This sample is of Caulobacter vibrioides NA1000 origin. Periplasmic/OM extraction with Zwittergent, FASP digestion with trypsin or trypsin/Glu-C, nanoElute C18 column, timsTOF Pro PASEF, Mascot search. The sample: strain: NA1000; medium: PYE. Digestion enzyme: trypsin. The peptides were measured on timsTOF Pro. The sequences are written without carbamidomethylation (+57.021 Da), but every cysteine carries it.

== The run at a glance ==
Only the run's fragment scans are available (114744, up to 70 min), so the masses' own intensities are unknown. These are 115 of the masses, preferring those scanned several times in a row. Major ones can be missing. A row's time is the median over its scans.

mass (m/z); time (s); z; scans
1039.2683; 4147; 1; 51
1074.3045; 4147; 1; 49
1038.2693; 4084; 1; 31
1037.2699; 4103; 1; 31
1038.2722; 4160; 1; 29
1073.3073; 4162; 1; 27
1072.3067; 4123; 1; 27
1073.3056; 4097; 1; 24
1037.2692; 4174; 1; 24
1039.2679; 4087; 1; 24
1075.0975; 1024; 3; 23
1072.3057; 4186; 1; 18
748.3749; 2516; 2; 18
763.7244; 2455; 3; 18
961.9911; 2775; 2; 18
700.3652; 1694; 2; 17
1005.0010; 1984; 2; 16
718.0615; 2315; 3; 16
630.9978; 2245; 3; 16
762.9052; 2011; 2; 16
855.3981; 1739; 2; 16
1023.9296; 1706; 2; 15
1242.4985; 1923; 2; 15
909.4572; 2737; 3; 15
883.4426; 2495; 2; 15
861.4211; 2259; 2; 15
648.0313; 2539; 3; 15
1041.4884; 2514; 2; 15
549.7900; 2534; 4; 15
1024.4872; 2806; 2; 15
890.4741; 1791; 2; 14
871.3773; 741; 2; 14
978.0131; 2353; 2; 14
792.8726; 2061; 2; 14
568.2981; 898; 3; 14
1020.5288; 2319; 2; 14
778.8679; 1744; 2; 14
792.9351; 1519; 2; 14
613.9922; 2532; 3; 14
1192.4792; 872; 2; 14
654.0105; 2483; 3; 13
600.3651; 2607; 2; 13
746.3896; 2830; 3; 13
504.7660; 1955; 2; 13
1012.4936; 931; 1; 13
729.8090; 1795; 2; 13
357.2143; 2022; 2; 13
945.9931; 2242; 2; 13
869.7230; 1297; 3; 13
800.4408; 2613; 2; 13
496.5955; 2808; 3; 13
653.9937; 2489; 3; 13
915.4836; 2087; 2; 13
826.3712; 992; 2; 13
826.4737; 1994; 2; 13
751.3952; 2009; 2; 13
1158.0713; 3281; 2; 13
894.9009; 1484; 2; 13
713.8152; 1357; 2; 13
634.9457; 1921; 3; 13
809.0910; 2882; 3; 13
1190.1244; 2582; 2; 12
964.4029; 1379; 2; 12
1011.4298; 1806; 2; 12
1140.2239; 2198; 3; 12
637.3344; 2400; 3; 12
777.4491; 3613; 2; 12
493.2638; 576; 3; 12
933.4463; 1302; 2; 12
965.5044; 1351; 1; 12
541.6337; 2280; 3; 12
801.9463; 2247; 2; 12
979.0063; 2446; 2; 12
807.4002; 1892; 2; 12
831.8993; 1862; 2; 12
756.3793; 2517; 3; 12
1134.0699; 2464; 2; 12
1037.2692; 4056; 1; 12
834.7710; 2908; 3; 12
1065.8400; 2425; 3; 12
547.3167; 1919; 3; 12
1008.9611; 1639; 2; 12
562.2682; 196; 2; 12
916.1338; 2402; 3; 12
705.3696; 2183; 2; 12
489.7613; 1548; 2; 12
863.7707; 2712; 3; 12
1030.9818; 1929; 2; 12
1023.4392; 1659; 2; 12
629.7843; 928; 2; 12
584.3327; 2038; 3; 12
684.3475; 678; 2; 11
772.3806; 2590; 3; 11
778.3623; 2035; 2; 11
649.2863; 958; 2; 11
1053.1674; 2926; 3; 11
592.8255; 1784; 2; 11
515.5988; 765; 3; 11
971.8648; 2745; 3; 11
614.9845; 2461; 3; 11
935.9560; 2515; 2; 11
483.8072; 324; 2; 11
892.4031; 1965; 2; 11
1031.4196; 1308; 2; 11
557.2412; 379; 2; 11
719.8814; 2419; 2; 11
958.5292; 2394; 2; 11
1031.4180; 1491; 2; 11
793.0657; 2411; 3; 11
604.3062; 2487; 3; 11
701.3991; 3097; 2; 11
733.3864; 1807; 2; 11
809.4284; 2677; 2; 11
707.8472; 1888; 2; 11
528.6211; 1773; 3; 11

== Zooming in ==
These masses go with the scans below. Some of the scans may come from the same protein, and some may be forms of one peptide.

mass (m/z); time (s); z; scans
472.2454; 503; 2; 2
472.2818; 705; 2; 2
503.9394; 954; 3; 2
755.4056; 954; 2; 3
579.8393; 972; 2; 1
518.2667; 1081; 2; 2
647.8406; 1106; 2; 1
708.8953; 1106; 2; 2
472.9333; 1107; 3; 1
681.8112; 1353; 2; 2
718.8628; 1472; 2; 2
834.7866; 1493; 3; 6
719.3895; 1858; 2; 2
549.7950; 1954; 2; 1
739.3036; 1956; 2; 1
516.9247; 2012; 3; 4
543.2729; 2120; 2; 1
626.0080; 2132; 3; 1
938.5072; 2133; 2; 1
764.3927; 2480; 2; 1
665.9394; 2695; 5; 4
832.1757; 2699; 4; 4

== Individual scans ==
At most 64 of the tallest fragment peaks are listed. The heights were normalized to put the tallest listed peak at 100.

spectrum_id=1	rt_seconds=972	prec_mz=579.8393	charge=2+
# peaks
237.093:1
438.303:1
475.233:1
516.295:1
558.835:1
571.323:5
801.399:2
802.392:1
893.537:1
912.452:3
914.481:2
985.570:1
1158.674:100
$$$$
Labelled peaks: 801.399: y7-NH3, 914.481: y8-NH3, 571.323: precursor-NH3++, 1158.674: precursor
Top hit: KVLGGRFPER (confidence 0.60); else anything else (confidence 0.40)

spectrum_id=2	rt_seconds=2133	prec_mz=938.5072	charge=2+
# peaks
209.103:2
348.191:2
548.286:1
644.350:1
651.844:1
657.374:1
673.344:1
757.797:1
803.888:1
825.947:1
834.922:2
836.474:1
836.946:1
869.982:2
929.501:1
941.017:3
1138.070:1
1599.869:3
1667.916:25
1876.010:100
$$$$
Labelled peaks: 348.191: y3 +SNK, 1667.916: y17, 869.982: y18++ +A, 209.103: b2 +HA, 644.350: b7, 651.844: b14++, 825.947: y17-NH3++, 929.501: precursor-H2O++, 1876.010: precursor
Top hit: HAPPVAAGAAPSFQLISNK (confidence 0.90)

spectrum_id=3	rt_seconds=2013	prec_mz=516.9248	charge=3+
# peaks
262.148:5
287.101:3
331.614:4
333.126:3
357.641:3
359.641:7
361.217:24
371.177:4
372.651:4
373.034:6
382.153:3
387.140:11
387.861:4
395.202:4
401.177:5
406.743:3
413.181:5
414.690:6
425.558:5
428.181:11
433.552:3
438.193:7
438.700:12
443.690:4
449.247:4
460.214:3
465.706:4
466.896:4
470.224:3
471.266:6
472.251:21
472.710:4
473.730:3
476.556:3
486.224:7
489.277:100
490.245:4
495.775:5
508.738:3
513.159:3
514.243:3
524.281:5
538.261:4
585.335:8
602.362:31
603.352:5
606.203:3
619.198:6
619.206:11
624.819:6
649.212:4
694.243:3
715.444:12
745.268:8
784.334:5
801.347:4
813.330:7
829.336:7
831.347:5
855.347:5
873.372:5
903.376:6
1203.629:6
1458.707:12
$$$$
Labelled peaks: none made
Top hit: no reliable match

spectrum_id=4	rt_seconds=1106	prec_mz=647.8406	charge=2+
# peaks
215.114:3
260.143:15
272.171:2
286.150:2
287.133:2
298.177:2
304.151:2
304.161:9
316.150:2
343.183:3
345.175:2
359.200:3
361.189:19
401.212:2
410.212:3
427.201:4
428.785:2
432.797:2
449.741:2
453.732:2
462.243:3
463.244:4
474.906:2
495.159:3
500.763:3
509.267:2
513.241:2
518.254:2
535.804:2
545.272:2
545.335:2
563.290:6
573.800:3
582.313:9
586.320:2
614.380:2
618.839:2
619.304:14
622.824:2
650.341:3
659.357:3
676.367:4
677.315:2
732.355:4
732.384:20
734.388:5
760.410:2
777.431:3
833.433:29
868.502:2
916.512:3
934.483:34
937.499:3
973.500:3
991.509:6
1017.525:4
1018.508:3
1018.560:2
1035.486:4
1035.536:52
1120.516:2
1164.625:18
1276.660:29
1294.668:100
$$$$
Labelled peaks: 304.161: y2 +ER, 518.254: y4 +VD, 619.304: y5 +T, 732.384: y6 +L, 833.433: y7 +T, 934.483: y8 +T, 1035.536: y9 +T, 582.313: y10++ +K, 260.143: b2 +MK, 361.189: b3 +T, 462.243: b4 +T, 563.290: b5 +T, 676.367: b6 +L, 777.431: b7 +T, 991.509: b9 +VD, 286.150: y2-H2O, 287.133: y2-NH3, 1017.525: y9-H2O, 1018.508: y9-NH3, 509.267: y9-H2O++, 573.800: y10-NH3++, 343.183: b3-H2O, 545.272: b5-H2O, 973.500: b9-H2O, 1294.668: precursor, 304.151: TTT internal, 316.150: TVD internal
Top hit: MKTTTLTVDER (confidence 0.99)

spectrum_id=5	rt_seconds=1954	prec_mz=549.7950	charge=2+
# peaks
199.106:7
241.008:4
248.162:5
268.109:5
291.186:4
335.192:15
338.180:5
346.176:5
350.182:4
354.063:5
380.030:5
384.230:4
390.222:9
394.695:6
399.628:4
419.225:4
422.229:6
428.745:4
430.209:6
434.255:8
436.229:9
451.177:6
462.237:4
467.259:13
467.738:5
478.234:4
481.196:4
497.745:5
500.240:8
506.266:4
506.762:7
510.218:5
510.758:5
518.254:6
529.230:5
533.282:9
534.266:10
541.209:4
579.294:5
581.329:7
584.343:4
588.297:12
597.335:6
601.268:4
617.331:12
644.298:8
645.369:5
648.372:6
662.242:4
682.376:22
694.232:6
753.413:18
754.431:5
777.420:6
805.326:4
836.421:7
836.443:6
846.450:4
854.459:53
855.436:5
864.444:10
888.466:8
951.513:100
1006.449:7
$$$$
Labelled peaks: 248.162: y2 +TK, 335.192: y3 +S, 581.329: y5 +FV, 682.376: y6 +T, 753.413: y7 +A, 854.459: y8 +T, 951.513: y9 +P, 346.176: b3 +FPT, 836.443: y8-H2O, 419.225: y8-NH3++, 467.259: y9-H2O++, 199.106: PT internal, 617.331: PTATFV internal
Top hit: FPTATFVSTK (confidence 0.99)

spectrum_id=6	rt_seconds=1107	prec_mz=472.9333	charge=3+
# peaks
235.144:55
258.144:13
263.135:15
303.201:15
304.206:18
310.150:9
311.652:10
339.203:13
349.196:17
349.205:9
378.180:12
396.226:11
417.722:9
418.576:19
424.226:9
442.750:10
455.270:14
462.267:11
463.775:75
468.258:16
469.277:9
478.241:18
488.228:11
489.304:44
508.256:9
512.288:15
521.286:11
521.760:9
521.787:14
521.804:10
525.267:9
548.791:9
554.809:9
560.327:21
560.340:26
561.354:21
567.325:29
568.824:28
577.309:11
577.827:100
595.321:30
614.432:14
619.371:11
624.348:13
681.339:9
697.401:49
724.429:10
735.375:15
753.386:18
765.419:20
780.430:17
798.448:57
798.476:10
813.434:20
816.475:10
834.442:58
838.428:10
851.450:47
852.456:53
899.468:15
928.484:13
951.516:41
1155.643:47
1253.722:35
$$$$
Labelled peaks: 303.201: y3 +VGK, 489.304: y5 +SV, 560.340: y6 +A, 697.401: y7 +H, 349.205: y7++, 798.448: y8 +T, 463.775: y9++ +K, 521.286: y10++ +D, 577.827: y11++ +L, 1253.722: y12 +V, 418.576: y12+++, 263.135: b2 +YV, 928.484: b8, 508.256: b9++ +S, 780.430: y8-H2O, 455.270: y9-NH3++, 512.288: y10-H2O++, 568.824: y11-H2O++, 548.791: b10-H2O++, 235.144: a2, 258.144: ASV internal, 310.150: THA internal, 521.787: y10++ 13C
Top hit: YVLDKTHASVVGK (confidence 0.99)

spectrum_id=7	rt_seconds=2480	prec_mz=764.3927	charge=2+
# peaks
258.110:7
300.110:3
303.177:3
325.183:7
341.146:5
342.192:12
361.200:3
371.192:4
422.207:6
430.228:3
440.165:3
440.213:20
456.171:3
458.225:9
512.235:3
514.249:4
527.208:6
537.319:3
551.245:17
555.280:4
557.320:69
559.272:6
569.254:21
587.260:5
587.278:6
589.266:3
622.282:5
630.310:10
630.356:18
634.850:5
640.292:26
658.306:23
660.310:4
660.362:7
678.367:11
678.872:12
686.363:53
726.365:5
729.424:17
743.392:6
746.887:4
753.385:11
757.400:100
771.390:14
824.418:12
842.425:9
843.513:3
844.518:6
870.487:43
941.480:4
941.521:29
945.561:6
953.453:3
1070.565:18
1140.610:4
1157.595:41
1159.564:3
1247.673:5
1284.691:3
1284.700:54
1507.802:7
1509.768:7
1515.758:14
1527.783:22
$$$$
Labelled peaks: 361.200: y2 +WR, 557.320: y4 +PV, 686.363: y5 +E, 757.400: y6 +A, 870.487: y7 +I, 941.521: y8 +A, 1070.565: y9 +E, 1157.595: y10 +S, 258.110: b3 +EAG, 371.192: b4 +L, 458.225: b5 +S, 658.306: b7 +EA, 771.390: b8 +I, 842.425: b9 +A, 440.213: b5-H2O, 569.254: b6-H2O, 640.292: b7-H2O, 753.385: b8-H2O, 824.418: b9-H2O, 953.453: b10-H2O, 430.228: a5, 630.310: a7, 743.392: a8, 1527.783: precursor
Top hit: EAGLSEAIAEPVWR (confidence 0.99)

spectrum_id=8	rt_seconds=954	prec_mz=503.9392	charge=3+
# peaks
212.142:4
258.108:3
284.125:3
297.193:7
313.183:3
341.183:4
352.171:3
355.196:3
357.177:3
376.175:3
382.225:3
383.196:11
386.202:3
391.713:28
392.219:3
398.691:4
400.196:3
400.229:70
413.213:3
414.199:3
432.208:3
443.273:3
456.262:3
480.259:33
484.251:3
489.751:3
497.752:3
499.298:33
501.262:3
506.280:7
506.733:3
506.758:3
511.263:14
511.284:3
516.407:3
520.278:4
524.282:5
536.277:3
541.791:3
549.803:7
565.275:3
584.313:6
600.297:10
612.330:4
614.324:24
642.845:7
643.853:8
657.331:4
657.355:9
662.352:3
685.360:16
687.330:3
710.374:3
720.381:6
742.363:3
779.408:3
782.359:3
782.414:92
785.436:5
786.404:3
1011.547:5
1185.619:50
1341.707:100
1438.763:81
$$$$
Labelled peaks: 400.229: y4, 499.298: y5 +V, 614.324: y6 +D, 685.360: y7 +A, 782.414: y8 +P, 391.713: y8++, 1011.547: y10 +TK, 506.280: y10++, 549.803: y11++ +S, 1185.619: y12 +S, 642.845: y13++ +V, 1341.707: y14 +G, 1438.763: y15 +P, 480.259: y15+++, 600.297: b7, 584.313: y12-H2O++, 662.352: y14-H2O++, 284.125: PAD internal, 297.193: KPA internal, 341.183: PGVS internal
Top hit: APGVSSTKPADVPAGR (confidence 0.99)

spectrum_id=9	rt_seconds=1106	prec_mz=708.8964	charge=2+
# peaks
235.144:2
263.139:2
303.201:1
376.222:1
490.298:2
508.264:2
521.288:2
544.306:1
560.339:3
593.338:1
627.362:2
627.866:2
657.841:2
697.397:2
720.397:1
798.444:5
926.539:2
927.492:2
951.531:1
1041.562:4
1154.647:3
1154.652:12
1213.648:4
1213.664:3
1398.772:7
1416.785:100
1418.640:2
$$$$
Same neutral mass as scan 6, in a different charge state and at about the same time. Recurring here: scan 6's b2, b9++, y3, y6, y7, y8 and y10++.
Labelled peaks: 303.201: y3 +VGK, 560.339: y6 +ASV, 697.397: y7 +H, 798.444: y8 +T, 926.539: y9 +K, 1041.562: y10 +D, 521.288: y10++, 1154.652: y11 +L, 627.362: y12++ +V, 263.139: b2 +YV, 376.222: b3 +L, 720.397: b6 +DKT, 508.264: b9++ +HAS, 1213.664: b11 +VV, 235.144: a2, 1416.785: precursor, 627.866: y12++ 13C
Top hit: YVLDKTHASVVGK (confidence 0.99)

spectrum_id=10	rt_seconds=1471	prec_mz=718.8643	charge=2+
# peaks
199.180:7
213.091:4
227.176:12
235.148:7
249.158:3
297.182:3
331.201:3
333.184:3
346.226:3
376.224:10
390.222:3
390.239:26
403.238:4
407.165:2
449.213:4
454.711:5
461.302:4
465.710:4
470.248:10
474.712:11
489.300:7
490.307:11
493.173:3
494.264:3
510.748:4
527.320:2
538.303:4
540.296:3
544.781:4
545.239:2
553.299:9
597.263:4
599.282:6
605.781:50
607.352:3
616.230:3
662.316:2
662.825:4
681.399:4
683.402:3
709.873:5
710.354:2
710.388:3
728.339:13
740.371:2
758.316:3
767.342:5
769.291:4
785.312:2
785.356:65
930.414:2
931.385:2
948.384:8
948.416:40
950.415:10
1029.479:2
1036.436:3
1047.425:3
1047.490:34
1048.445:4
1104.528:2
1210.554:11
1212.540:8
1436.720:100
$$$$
Labelled peaks: 333.184: y3 +ASR, 470.248: y4 +H, 599.282: y5 +E, 728.339: y6 +E, 785.356: y7 +G, 948.416: y8 +Y, 474.712: y8++, 1047.490: y9 +V, 1210.554: y10 +Y, 605.781: y10++, 662.316: y11++ +L, 227.176: b2 +IL, 390.239: b3 +Y, 489.300: b4 +V, 1104.528: b9, 767.342: y7-H2O, 930.414: y8-H2O, 931.385: y8-NH3, 465.710: y8-H2O++, 1029.479: y9-H2O, 597.263: y10-NH3++, 199.180: a2, 710.354: precursor-NH3++, 1436.720: precursor, 376.224: LYV internal
Top hit: ILYVYGEEHASR (confidence 0.99)

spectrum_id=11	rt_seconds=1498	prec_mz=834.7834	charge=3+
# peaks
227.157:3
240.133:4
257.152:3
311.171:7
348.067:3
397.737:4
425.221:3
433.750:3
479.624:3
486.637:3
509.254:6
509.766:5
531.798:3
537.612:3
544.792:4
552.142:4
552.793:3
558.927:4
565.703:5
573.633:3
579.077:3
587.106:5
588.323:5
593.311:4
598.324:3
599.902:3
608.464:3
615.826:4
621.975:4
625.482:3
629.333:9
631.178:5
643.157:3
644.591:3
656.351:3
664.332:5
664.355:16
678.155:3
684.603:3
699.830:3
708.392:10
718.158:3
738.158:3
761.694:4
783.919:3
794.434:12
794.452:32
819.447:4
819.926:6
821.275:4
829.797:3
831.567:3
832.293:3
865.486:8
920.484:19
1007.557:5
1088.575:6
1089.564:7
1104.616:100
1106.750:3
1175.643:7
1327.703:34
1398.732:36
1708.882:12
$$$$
Labelled peaks: 1007.557: y9, 1104.616: y10 +P, 1175.643: y11 +A, 588.323: y11++, 593.311: b12++, 1327.703: b14 +AA, 664.355: b14++, 1398.732: b15 +A, 783.919: b17++ +PA, 240.133: AAP internal, 311.171: AAAP internal
Top hit: TPGGSRHAPPVQAAAPASFQLISNK (confidence 0.45); else TPGGSRHAPPVQAAAAPSFQLISNK (confidence 0.15); else anything else (confidence 0.40)

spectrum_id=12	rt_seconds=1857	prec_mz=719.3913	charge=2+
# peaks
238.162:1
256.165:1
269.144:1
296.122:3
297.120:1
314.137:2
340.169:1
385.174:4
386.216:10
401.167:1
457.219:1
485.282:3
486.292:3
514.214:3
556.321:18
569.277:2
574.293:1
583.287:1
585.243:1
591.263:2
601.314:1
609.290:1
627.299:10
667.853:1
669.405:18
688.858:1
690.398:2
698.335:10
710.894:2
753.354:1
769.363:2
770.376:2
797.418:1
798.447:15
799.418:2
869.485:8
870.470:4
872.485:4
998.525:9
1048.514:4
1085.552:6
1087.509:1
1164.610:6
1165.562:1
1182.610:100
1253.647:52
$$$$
Labelled peaks: 386.216: y3 +NPR, 485.282: y4 +V, 556.321: y5 +A, 669.405: y6 +L, 798.447: y7 +E, 869.485: y8 +A, 998.525: y9 +E, 1085.552: y10 +S, 1182.610: y11 +P, 1253.647: y12 +A, 256.165: b3 +AIA, 769.363: b8, 1164.610: y11-H2O, 296.122: PSE-H2O internal, 314.137: PSE internal, 385.174: APSE internal, 514.214: PSEAE internal, 627.299: PSEAEL internal
Top hit: AIAPSEAELAVNPR (confidence 0.99)

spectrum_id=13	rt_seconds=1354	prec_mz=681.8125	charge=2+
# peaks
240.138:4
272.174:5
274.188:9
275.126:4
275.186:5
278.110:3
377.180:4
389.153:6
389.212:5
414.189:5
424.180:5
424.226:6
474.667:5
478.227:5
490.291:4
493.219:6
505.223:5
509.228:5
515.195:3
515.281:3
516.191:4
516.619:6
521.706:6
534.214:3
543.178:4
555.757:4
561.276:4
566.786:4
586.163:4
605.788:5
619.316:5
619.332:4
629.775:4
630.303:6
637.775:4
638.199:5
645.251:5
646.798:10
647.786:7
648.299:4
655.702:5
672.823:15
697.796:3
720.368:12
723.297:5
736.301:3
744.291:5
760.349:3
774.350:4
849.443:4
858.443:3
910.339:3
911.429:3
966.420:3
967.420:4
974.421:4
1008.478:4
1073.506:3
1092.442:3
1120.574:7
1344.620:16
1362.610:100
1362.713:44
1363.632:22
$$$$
Labelled peaks: 274.188: y2 +VR, 389.212: y3 +D, 619.316: y5 +MV, 720.368: y6 +T, 1008.478: y8 +CQ, 240.138: b3 +APA, 515.195: b5 +DC, 744.291: b7 +QT, 974.421: b9 +MV, 637.775: y11-NH3++
Top hit: APADCQTMVDVR (confidence 0.60); else anything else (confidence 0.40)

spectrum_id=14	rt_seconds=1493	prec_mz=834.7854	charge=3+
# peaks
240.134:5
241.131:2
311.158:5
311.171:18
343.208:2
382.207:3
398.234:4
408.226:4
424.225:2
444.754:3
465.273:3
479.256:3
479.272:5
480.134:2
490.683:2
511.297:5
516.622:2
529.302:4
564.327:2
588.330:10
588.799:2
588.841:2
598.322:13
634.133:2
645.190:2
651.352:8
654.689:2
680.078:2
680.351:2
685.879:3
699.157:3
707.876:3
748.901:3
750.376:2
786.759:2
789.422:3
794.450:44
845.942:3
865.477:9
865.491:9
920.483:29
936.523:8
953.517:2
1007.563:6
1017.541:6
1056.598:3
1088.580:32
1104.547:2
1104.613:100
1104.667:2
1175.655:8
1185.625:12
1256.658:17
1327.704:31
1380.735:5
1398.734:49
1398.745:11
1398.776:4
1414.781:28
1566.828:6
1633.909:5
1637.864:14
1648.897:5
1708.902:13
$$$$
Labelled peaks: 936.523: y8, 1007.563: y9 +A, 1104.613: y10 +P, 1175.655: y11 +A, 588.330: y11++, 1185.625: b12, 1256.658: b13 +A, 1327.704: b14 +A, 1398.734: b15 +A, 1566.828: b17 +PA, 1380.735: b15-H2O, 240.134: AAP internal
Top hit: TPGGSRHAPPVQAAAPASFQLISNK (confidence 0.55); else TPGGSRHAPPVQAAAAPSFQLISNK (confidence 0.05); else anything else (confidence 0.40)

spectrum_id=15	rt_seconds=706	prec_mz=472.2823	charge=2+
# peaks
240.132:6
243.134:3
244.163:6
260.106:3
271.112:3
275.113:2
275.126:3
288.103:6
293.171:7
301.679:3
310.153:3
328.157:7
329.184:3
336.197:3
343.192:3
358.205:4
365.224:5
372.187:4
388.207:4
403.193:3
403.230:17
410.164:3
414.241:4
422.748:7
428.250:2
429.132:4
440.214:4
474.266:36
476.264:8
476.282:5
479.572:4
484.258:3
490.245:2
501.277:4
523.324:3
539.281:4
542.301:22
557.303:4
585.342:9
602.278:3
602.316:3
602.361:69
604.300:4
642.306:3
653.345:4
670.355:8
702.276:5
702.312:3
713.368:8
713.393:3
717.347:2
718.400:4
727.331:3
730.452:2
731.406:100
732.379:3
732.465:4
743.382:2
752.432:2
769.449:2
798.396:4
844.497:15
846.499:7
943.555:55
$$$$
Labelled peaks: 403.230: y3 +VER, 474.266: y4 +A, 602.361: y5 +K, 731.406: y6 +E, 844.497: y7 +L, 422.748: y7++, 769.449: b7, 585.342: y5-NH3, 293.171: y5-NH3++, 713.393: y6-H2O, 414.241: y7-NH3++, 523.324: b5-H2O, 943.555: precursor, 243.134: LE internal, 329.184: EKA internal, 428.250: EKAV internal
Top hit: VLEKAVER (confidence 0.99)

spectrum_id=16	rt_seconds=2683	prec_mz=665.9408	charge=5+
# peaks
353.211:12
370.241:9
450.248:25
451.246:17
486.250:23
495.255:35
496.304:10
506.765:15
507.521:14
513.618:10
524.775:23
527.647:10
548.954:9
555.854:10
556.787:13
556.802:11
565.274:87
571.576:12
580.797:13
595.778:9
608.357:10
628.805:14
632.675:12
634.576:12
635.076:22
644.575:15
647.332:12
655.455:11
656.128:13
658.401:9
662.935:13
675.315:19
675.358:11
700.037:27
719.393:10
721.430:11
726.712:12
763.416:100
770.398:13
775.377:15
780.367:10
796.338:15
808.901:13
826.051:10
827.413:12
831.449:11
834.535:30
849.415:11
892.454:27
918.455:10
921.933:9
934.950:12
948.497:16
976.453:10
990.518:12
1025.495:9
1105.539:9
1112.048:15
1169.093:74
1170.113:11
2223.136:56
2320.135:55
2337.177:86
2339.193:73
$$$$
Labelled peaks: 450.248: y4, 565.274: y5 +D, 763.416: y7 +VV, 892.454: y8 +E, 495.255: y9++ +P, 370.241: b3 +KQL, 608.357: b5 +TH, 721.430: b6 +L, 834.535: b7 +L, 831.449: b14++, 948.497: b16++ +PH, 632.675: b16+++, 675.358: b17+++ +Q, 2223.136: b19 +AQ, 2337.177: b20 +N, 1169.093: b20++, 486.250: y9-H2O++, 775.377: y14-H2O++, 353.211: b3-NH3, 2320.135: b20-NH3
Top hit: KQLTHLLIYNNGEHPHQAQNPEVVDFAGR (confidence 0.90)

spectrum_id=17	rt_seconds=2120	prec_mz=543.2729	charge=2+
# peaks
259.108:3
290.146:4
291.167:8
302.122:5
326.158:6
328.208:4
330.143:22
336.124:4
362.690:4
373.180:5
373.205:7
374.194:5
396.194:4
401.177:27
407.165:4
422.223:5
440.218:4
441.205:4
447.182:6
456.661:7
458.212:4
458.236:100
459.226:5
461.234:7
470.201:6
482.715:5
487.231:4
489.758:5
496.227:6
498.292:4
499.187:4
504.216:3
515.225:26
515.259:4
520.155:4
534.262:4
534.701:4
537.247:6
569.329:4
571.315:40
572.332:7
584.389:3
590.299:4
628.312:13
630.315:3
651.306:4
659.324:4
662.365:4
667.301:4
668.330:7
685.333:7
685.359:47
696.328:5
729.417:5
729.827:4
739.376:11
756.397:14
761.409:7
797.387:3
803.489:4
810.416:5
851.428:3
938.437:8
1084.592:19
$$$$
Labelled peaks: 290.146: y2 +DR, 458.236: y4 +PA, 571.315: y5 +L, 685.359: y6 +N, 756.397: y7 +A, 259.108: b2 +(-17.03)-QF, 330.143: b3 +A, 401.177: b4 +A, 515.225: b5 +N, 628.312: b6 +L, 440.218: y4-H2O, 441.205: y4-NH3, 668.330: y6-NH3, 739.376: y7-NH3, 810.416: y8-NH3, 487.231: a5, 534.262: precursor-H2O++
Top hit: (-17.03)-QFAANLPADR (confidence 0.99)

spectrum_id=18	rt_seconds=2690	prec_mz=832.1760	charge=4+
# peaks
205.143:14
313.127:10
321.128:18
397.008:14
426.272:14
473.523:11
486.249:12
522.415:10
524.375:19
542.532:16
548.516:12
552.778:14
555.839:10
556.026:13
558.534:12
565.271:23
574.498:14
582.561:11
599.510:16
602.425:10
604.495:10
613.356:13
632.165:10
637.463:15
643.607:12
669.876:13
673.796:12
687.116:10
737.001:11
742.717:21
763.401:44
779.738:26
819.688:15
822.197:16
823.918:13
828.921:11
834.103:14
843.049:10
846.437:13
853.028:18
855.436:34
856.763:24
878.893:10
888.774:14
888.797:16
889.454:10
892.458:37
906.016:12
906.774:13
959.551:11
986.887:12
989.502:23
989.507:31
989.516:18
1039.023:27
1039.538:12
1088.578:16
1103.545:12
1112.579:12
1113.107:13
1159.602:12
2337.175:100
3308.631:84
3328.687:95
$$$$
Same neutral mass as scan 16, at another charge and at about the same time. Shared peaks include scan 16's b20, y5, y7 and y8.
Labelled peaks: 565.271: y5, 763.401: y7 +VV, 892.458: y8 +E, 989.507: y9 +P, 1103.545: y10 +N, 906.774: y24+++, 555.839: b9++, 669.876: b11++ +NN, 2337.175: b20, 779.738: b20+++, 486.249: y9-H2O++, 823.918: y15-H2O++, 1039.023: b18-H2O++, 1039.538: b18-NH3++
Top hit: KQLTHLLIYNNGEHPHQAQNPEVVDFAGR (confidence 0.90)

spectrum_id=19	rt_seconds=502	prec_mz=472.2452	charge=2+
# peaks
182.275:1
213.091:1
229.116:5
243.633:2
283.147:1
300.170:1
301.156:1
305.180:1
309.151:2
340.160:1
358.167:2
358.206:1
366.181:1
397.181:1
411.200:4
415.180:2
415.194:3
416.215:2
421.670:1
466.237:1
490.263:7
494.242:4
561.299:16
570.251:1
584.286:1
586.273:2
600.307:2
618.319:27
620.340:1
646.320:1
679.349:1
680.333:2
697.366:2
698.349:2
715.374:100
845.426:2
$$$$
Labelled peaks: 305.180: y3 +TGK, 490.263: y5 +GQ, 561.299: y6 +A, 618.319: y7 +G, 715.374: y8 +P, 229.116: b2 +VE, 416.215: y4-NH3, 600.307: y7-H2O, 697.366: y8-H2O, 698.349: y8-NH3, 411.200: PGAGQ internal
Top hit: VEPGAGQTGK (confidence 0.99)

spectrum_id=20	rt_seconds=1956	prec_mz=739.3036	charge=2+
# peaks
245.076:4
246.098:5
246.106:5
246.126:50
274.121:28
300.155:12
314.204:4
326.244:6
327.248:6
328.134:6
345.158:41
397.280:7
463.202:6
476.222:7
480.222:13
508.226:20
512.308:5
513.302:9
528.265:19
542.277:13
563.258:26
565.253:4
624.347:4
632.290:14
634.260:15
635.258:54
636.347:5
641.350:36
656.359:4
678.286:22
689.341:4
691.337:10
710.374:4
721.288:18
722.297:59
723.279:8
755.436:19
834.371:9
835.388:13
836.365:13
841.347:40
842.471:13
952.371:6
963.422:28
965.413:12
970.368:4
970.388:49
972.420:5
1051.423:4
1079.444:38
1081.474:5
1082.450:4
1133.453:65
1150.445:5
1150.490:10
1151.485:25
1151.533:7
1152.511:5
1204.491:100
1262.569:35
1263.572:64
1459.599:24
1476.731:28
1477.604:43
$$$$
Labelled peaks: 476.222: y3 +WDR, 563.258: y4 +S, 678.286: y5 +D, 841.347: y6 +Y, 970.388: y7 +E, 1133.453: y8 +Y, 1204.491: y9 +A, 274.121: b2 +CI, 345.158: b3 +A, 508.226: b4 +Y, 952.371: y7-H2O, 246.126: a2, 1477.604: precursor
Top hit: CIAYEYDSWDR (confidence 0.99)
Probably co-isolated: VILADEISPDSCR/2 at m/z 737.86, with 326.244: b3, 397.280: b4, 512.308: b5, 634.260: y5, 641.350: b6, 721.288: y6, 834.371: y7, 963.422: y8, 1262.569: y11

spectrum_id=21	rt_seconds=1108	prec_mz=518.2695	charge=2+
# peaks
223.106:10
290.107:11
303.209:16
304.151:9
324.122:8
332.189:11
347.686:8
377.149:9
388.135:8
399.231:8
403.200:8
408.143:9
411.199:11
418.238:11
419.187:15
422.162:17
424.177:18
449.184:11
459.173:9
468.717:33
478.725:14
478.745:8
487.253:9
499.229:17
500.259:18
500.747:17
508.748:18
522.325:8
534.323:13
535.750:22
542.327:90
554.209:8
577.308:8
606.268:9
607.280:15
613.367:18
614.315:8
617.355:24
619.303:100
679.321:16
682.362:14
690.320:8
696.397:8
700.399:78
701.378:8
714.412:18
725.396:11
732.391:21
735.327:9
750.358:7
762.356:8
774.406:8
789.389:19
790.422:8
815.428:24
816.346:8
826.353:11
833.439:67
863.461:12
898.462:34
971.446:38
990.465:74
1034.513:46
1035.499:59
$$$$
Against scan 4, this peptide measures about 259.14 Da lighter. Shared peaks include scan 4's y5 and y7. Shifted by that mass: scan 4's b5 to 304.151 (b3 here).
Labelled peaks: 419.187: y3 +DER, 619.303: y5 +TV, 833.439: y7 +TL, 304.151: b3 +TTT, 617.355: b6 +LTV, 732.391: b7 +D, 815.428: y7-H2O, 399.231: b4-H2O
Top hit: TTTLTVDER (confidence 0.98)

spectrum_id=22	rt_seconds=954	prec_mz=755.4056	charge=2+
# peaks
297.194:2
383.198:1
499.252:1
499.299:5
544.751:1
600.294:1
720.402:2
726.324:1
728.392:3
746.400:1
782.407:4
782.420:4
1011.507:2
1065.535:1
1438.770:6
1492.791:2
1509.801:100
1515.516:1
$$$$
The same neutral mass as scan 8, at another charge and at about the same time. Shared peaks include that scan's b7, y5, y8 and y15.
Labelled peaks: 499.299: y5, 782.420: y8 +PAD, 1438.770: y15, 499.252: b6, 600.294: b7 +T, 728.392: b8 +K, 1011.507: b11 +PAD, 383.198: y4-NH3, 746.400: precursor-H2O++, 1509.801: precursor
Top hit: APGVSSTKPADVPAGR (confidence 0.90)

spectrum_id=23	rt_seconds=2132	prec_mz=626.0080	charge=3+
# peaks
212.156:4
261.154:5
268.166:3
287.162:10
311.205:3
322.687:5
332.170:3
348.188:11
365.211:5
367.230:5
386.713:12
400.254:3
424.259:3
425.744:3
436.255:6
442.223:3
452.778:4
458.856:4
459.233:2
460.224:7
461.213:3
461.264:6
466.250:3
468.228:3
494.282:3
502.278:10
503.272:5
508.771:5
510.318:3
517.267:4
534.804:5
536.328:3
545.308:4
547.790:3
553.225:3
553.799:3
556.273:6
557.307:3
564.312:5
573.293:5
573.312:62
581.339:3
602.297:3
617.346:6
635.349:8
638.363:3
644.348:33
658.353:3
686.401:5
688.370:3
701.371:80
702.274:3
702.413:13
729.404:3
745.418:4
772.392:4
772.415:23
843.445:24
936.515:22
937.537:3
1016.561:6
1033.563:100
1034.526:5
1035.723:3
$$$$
Labelled peaks: 261.154: y2 +NK, 348.188: y3 +S, 461.264: y4 +I, 702.413: y6 +QL, 936.515: y8 +SF, 1033.563: y9 +P, 502.278: b5, 573.312: b6 +A, 287.162: b6++, 644.348: b7 +A, 701.371: b8 +G, 772.415: b9 +A, 386.713: b9++, 843.445: b10 +A, 508.771: y9-NH3++, 268.166: PVA internal, 436.255: PPVAA internal
Top hit: HAPPVAAGAAPSFQLISNK (confidence 0.99)

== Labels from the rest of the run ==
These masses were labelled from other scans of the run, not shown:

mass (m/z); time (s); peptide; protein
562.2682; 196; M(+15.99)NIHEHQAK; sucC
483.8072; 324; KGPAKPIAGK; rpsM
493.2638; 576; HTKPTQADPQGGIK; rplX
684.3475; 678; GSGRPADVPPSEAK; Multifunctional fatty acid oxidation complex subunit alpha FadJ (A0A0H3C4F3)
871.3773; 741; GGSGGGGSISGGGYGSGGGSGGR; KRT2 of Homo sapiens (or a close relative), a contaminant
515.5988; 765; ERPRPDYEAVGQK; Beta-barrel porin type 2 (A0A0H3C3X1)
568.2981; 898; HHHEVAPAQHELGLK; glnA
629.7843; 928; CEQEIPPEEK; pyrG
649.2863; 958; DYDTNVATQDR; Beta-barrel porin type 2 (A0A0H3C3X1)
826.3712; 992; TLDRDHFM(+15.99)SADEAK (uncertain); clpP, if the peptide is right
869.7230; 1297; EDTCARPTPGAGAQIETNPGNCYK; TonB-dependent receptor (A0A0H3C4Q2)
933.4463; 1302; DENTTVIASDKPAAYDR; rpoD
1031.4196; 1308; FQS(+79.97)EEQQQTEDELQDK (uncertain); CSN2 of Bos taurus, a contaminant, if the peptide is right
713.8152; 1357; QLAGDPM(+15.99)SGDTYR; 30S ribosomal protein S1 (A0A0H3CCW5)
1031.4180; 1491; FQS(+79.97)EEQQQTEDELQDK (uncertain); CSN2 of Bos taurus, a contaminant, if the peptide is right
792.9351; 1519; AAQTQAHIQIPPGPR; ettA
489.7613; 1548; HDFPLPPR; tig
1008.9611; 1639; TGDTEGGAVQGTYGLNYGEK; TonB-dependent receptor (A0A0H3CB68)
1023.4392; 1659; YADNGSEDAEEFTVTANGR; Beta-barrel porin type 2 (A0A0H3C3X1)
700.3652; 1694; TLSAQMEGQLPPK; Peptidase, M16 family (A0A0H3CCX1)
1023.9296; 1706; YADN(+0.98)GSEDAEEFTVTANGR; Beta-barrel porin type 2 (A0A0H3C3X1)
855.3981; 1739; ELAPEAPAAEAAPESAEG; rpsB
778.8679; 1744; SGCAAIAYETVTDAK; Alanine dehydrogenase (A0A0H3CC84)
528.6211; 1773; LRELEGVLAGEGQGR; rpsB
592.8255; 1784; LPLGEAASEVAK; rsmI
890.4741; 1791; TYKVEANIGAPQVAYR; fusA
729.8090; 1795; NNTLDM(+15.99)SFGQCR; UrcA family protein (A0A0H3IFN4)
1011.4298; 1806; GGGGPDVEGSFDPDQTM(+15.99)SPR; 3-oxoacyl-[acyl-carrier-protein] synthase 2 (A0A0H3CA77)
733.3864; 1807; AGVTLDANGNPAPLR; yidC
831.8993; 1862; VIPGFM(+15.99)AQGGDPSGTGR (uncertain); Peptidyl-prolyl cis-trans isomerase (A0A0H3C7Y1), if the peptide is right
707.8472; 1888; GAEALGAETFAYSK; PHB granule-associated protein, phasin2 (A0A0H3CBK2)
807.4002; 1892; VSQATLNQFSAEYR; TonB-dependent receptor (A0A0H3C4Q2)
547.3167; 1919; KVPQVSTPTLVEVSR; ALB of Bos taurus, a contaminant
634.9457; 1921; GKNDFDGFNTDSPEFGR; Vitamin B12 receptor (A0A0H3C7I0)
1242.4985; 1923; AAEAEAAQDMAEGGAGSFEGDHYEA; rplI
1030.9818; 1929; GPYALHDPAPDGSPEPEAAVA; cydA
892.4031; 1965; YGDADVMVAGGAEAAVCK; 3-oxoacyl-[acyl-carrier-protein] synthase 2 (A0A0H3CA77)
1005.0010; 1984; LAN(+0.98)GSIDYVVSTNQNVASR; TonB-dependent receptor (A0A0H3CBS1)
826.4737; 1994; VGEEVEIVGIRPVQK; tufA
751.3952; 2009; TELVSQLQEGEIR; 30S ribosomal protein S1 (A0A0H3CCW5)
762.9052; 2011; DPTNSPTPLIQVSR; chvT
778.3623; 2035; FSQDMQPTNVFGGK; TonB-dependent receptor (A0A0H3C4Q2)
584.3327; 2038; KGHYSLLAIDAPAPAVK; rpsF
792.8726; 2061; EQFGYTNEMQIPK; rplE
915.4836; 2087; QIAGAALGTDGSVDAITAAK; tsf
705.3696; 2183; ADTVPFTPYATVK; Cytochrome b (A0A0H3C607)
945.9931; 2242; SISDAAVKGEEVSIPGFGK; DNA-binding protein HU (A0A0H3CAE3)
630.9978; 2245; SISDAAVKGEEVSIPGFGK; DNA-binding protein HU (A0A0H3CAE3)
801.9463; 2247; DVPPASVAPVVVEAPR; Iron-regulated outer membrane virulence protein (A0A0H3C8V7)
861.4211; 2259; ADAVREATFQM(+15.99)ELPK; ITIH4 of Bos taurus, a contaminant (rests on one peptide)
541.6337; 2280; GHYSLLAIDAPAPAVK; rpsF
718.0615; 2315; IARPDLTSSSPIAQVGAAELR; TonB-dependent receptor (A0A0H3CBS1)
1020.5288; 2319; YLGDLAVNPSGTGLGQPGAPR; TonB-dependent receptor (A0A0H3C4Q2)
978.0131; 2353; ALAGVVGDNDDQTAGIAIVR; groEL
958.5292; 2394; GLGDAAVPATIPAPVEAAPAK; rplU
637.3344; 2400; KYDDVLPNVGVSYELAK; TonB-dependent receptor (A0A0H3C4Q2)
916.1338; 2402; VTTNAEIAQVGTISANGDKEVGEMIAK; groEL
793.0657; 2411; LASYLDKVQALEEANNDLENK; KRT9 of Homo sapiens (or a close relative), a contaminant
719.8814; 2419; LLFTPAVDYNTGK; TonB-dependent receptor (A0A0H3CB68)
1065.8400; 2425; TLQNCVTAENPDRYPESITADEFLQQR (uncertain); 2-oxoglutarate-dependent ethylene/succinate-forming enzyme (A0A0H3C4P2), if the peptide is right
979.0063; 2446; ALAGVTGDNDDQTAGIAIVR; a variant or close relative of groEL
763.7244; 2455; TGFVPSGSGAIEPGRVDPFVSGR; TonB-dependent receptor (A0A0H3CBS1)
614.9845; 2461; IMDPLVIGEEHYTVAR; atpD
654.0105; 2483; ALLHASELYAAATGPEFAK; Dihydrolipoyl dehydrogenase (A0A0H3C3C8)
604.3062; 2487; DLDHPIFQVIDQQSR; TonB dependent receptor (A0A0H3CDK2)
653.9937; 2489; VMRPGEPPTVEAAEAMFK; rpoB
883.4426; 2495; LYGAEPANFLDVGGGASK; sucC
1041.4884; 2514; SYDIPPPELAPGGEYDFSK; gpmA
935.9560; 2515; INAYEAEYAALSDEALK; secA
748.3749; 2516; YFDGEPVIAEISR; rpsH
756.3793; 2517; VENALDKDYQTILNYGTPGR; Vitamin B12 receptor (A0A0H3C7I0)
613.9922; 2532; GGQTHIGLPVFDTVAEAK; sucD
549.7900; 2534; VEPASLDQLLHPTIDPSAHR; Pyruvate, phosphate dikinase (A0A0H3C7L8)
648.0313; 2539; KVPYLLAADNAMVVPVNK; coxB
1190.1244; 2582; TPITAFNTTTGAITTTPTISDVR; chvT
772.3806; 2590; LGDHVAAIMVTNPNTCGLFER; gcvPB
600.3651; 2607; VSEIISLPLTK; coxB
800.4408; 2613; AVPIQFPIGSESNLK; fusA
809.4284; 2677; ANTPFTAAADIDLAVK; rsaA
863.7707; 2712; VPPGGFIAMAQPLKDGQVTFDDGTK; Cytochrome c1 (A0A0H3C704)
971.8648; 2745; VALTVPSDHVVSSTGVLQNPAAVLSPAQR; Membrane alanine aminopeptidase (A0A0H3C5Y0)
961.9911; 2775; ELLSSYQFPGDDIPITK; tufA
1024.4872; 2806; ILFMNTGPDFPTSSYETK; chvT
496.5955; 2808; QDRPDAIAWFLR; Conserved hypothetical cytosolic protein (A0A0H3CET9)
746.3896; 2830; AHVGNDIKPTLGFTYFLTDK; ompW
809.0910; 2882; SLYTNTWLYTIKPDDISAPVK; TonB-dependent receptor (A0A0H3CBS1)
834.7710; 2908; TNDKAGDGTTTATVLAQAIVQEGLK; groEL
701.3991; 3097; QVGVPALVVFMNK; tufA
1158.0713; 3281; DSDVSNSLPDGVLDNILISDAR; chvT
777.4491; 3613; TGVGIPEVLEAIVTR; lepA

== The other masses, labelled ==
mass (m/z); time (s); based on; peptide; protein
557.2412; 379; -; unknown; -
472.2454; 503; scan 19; VEPGAGQTGK; YceI-family periplasmic protein (A0A0H3CBR8)
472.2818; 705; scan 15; VLEKAVER; rplM
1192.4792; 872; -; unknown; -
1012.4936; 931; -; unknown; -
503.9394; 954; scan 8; APGVSSTKPADVPAGR; YceI-family periplasmic protein (A0A0H3CBR8)
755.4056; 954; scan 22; APGVSSTKPADVPAGR; YceI-family periplasmic protein (A0A0H3CBR8)
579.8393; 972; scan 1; KVLGGRFPER (uncertain); rplM, if the peptide is right
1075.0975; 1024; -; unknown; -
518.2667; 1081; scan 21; TTTLTVDER; chorismate mutase (A0A0H3C6N4)
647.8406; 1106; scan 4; MKTTTLTVDER; chorismate mutase (A0A0H3C6N4)
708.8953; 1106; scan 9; YVLDKTHASVVGK; YceI-family periplasmic protein (A0A0H3CBR8)
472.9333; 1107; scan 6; YVLDKTHASVVGK; YceI-family periplasmic protein (A0A0H3CBR8)
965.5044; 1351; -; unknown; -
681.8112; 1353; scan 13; APADCQTMVDVR (uncertain); chorismate mutase (A0A0H3C6N4), if the peptide is right
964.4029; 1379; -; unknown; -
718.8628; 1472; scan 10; ILYVYGEEHASR; rsmH
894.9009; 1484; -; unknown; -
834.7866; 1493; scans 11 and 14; TPGGSRHAPPVQAAAPASFQLISNK (uncertain); -
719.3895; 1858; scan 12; AIAPSEAELAVNPR; rsmH
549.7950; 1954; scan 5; FPTATFVSTK; YceI-family periplasmic protein (A0A0H3CBR8)
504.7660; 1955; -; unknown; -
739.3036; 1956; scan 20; CIAYEYDSWDR; chorismate mutase (A0A0H3C6N4)
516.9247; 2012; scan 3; unknown; -
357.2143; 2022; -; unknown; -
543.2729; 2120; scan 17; (-17.03)-QFAANLPADR; rsmH
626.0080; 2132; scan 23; HAPPVAAGAAPSFQLISNK; rsmH
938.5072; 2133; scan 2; HAPPVAAGAAPSFQLISNK; rsmH
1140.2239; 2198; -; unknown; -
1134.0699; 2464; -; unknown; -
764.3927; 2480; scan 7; EAGLSEAIAEPVWR; chorismate mutase (A0A0H3C6N4)
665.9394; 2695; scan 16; KQLTHLLIYNNGEHPHQAQNPEVVDFAGR; rplM
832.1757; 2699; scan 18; KQLTHLLIYNNGEHPHQAQNPEVVDFAGR; rplM
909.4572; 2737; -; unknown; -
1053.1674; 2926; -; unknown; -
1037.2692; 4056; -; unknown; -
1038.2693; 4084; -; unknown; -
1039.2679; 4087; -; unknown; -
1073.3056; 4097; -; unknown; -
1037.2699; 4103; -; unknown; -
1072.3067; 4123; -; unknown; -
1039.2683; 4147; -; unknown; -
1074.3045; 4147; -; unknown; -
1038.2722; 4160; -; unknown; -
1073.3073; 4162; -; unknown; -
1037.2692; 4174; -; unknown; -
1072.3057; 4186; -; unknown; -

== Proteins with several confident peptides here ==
- Scans 2, 10, 12, 17 and 23: 4 peptides of Ribosomal RNA small subunit methyltransferase H (rsmH, B8H0A2). These scans cover residues 58-67, 142-153 and 258-290 of its 311 residues.
- Scans 4, 7, 20 and 21: 4 peptides of chorismate mutase (CCNA_01173, A0A0H3C6N4). These scans cover residues 1-11, 77-90 and 96-106 of its 109 residues. Scan 13 may belong here too.
- Scans 5, 6, 8, 9, 19 and 22: 4 peptides of YceI-family periplasmic protein (CCNA_03503, A0A0H3CBR8). These scans cover residues 28-56 and 123-142 of its 213 residues.
- Scans 15, 16 and 18: 2 peptides of Large ribosomal subunit protein uL13 (rplM, A0A0H3C7X8). These scans cover residues 103-110 and 121-149 of its 157 residues. Scan 1 may belong here too.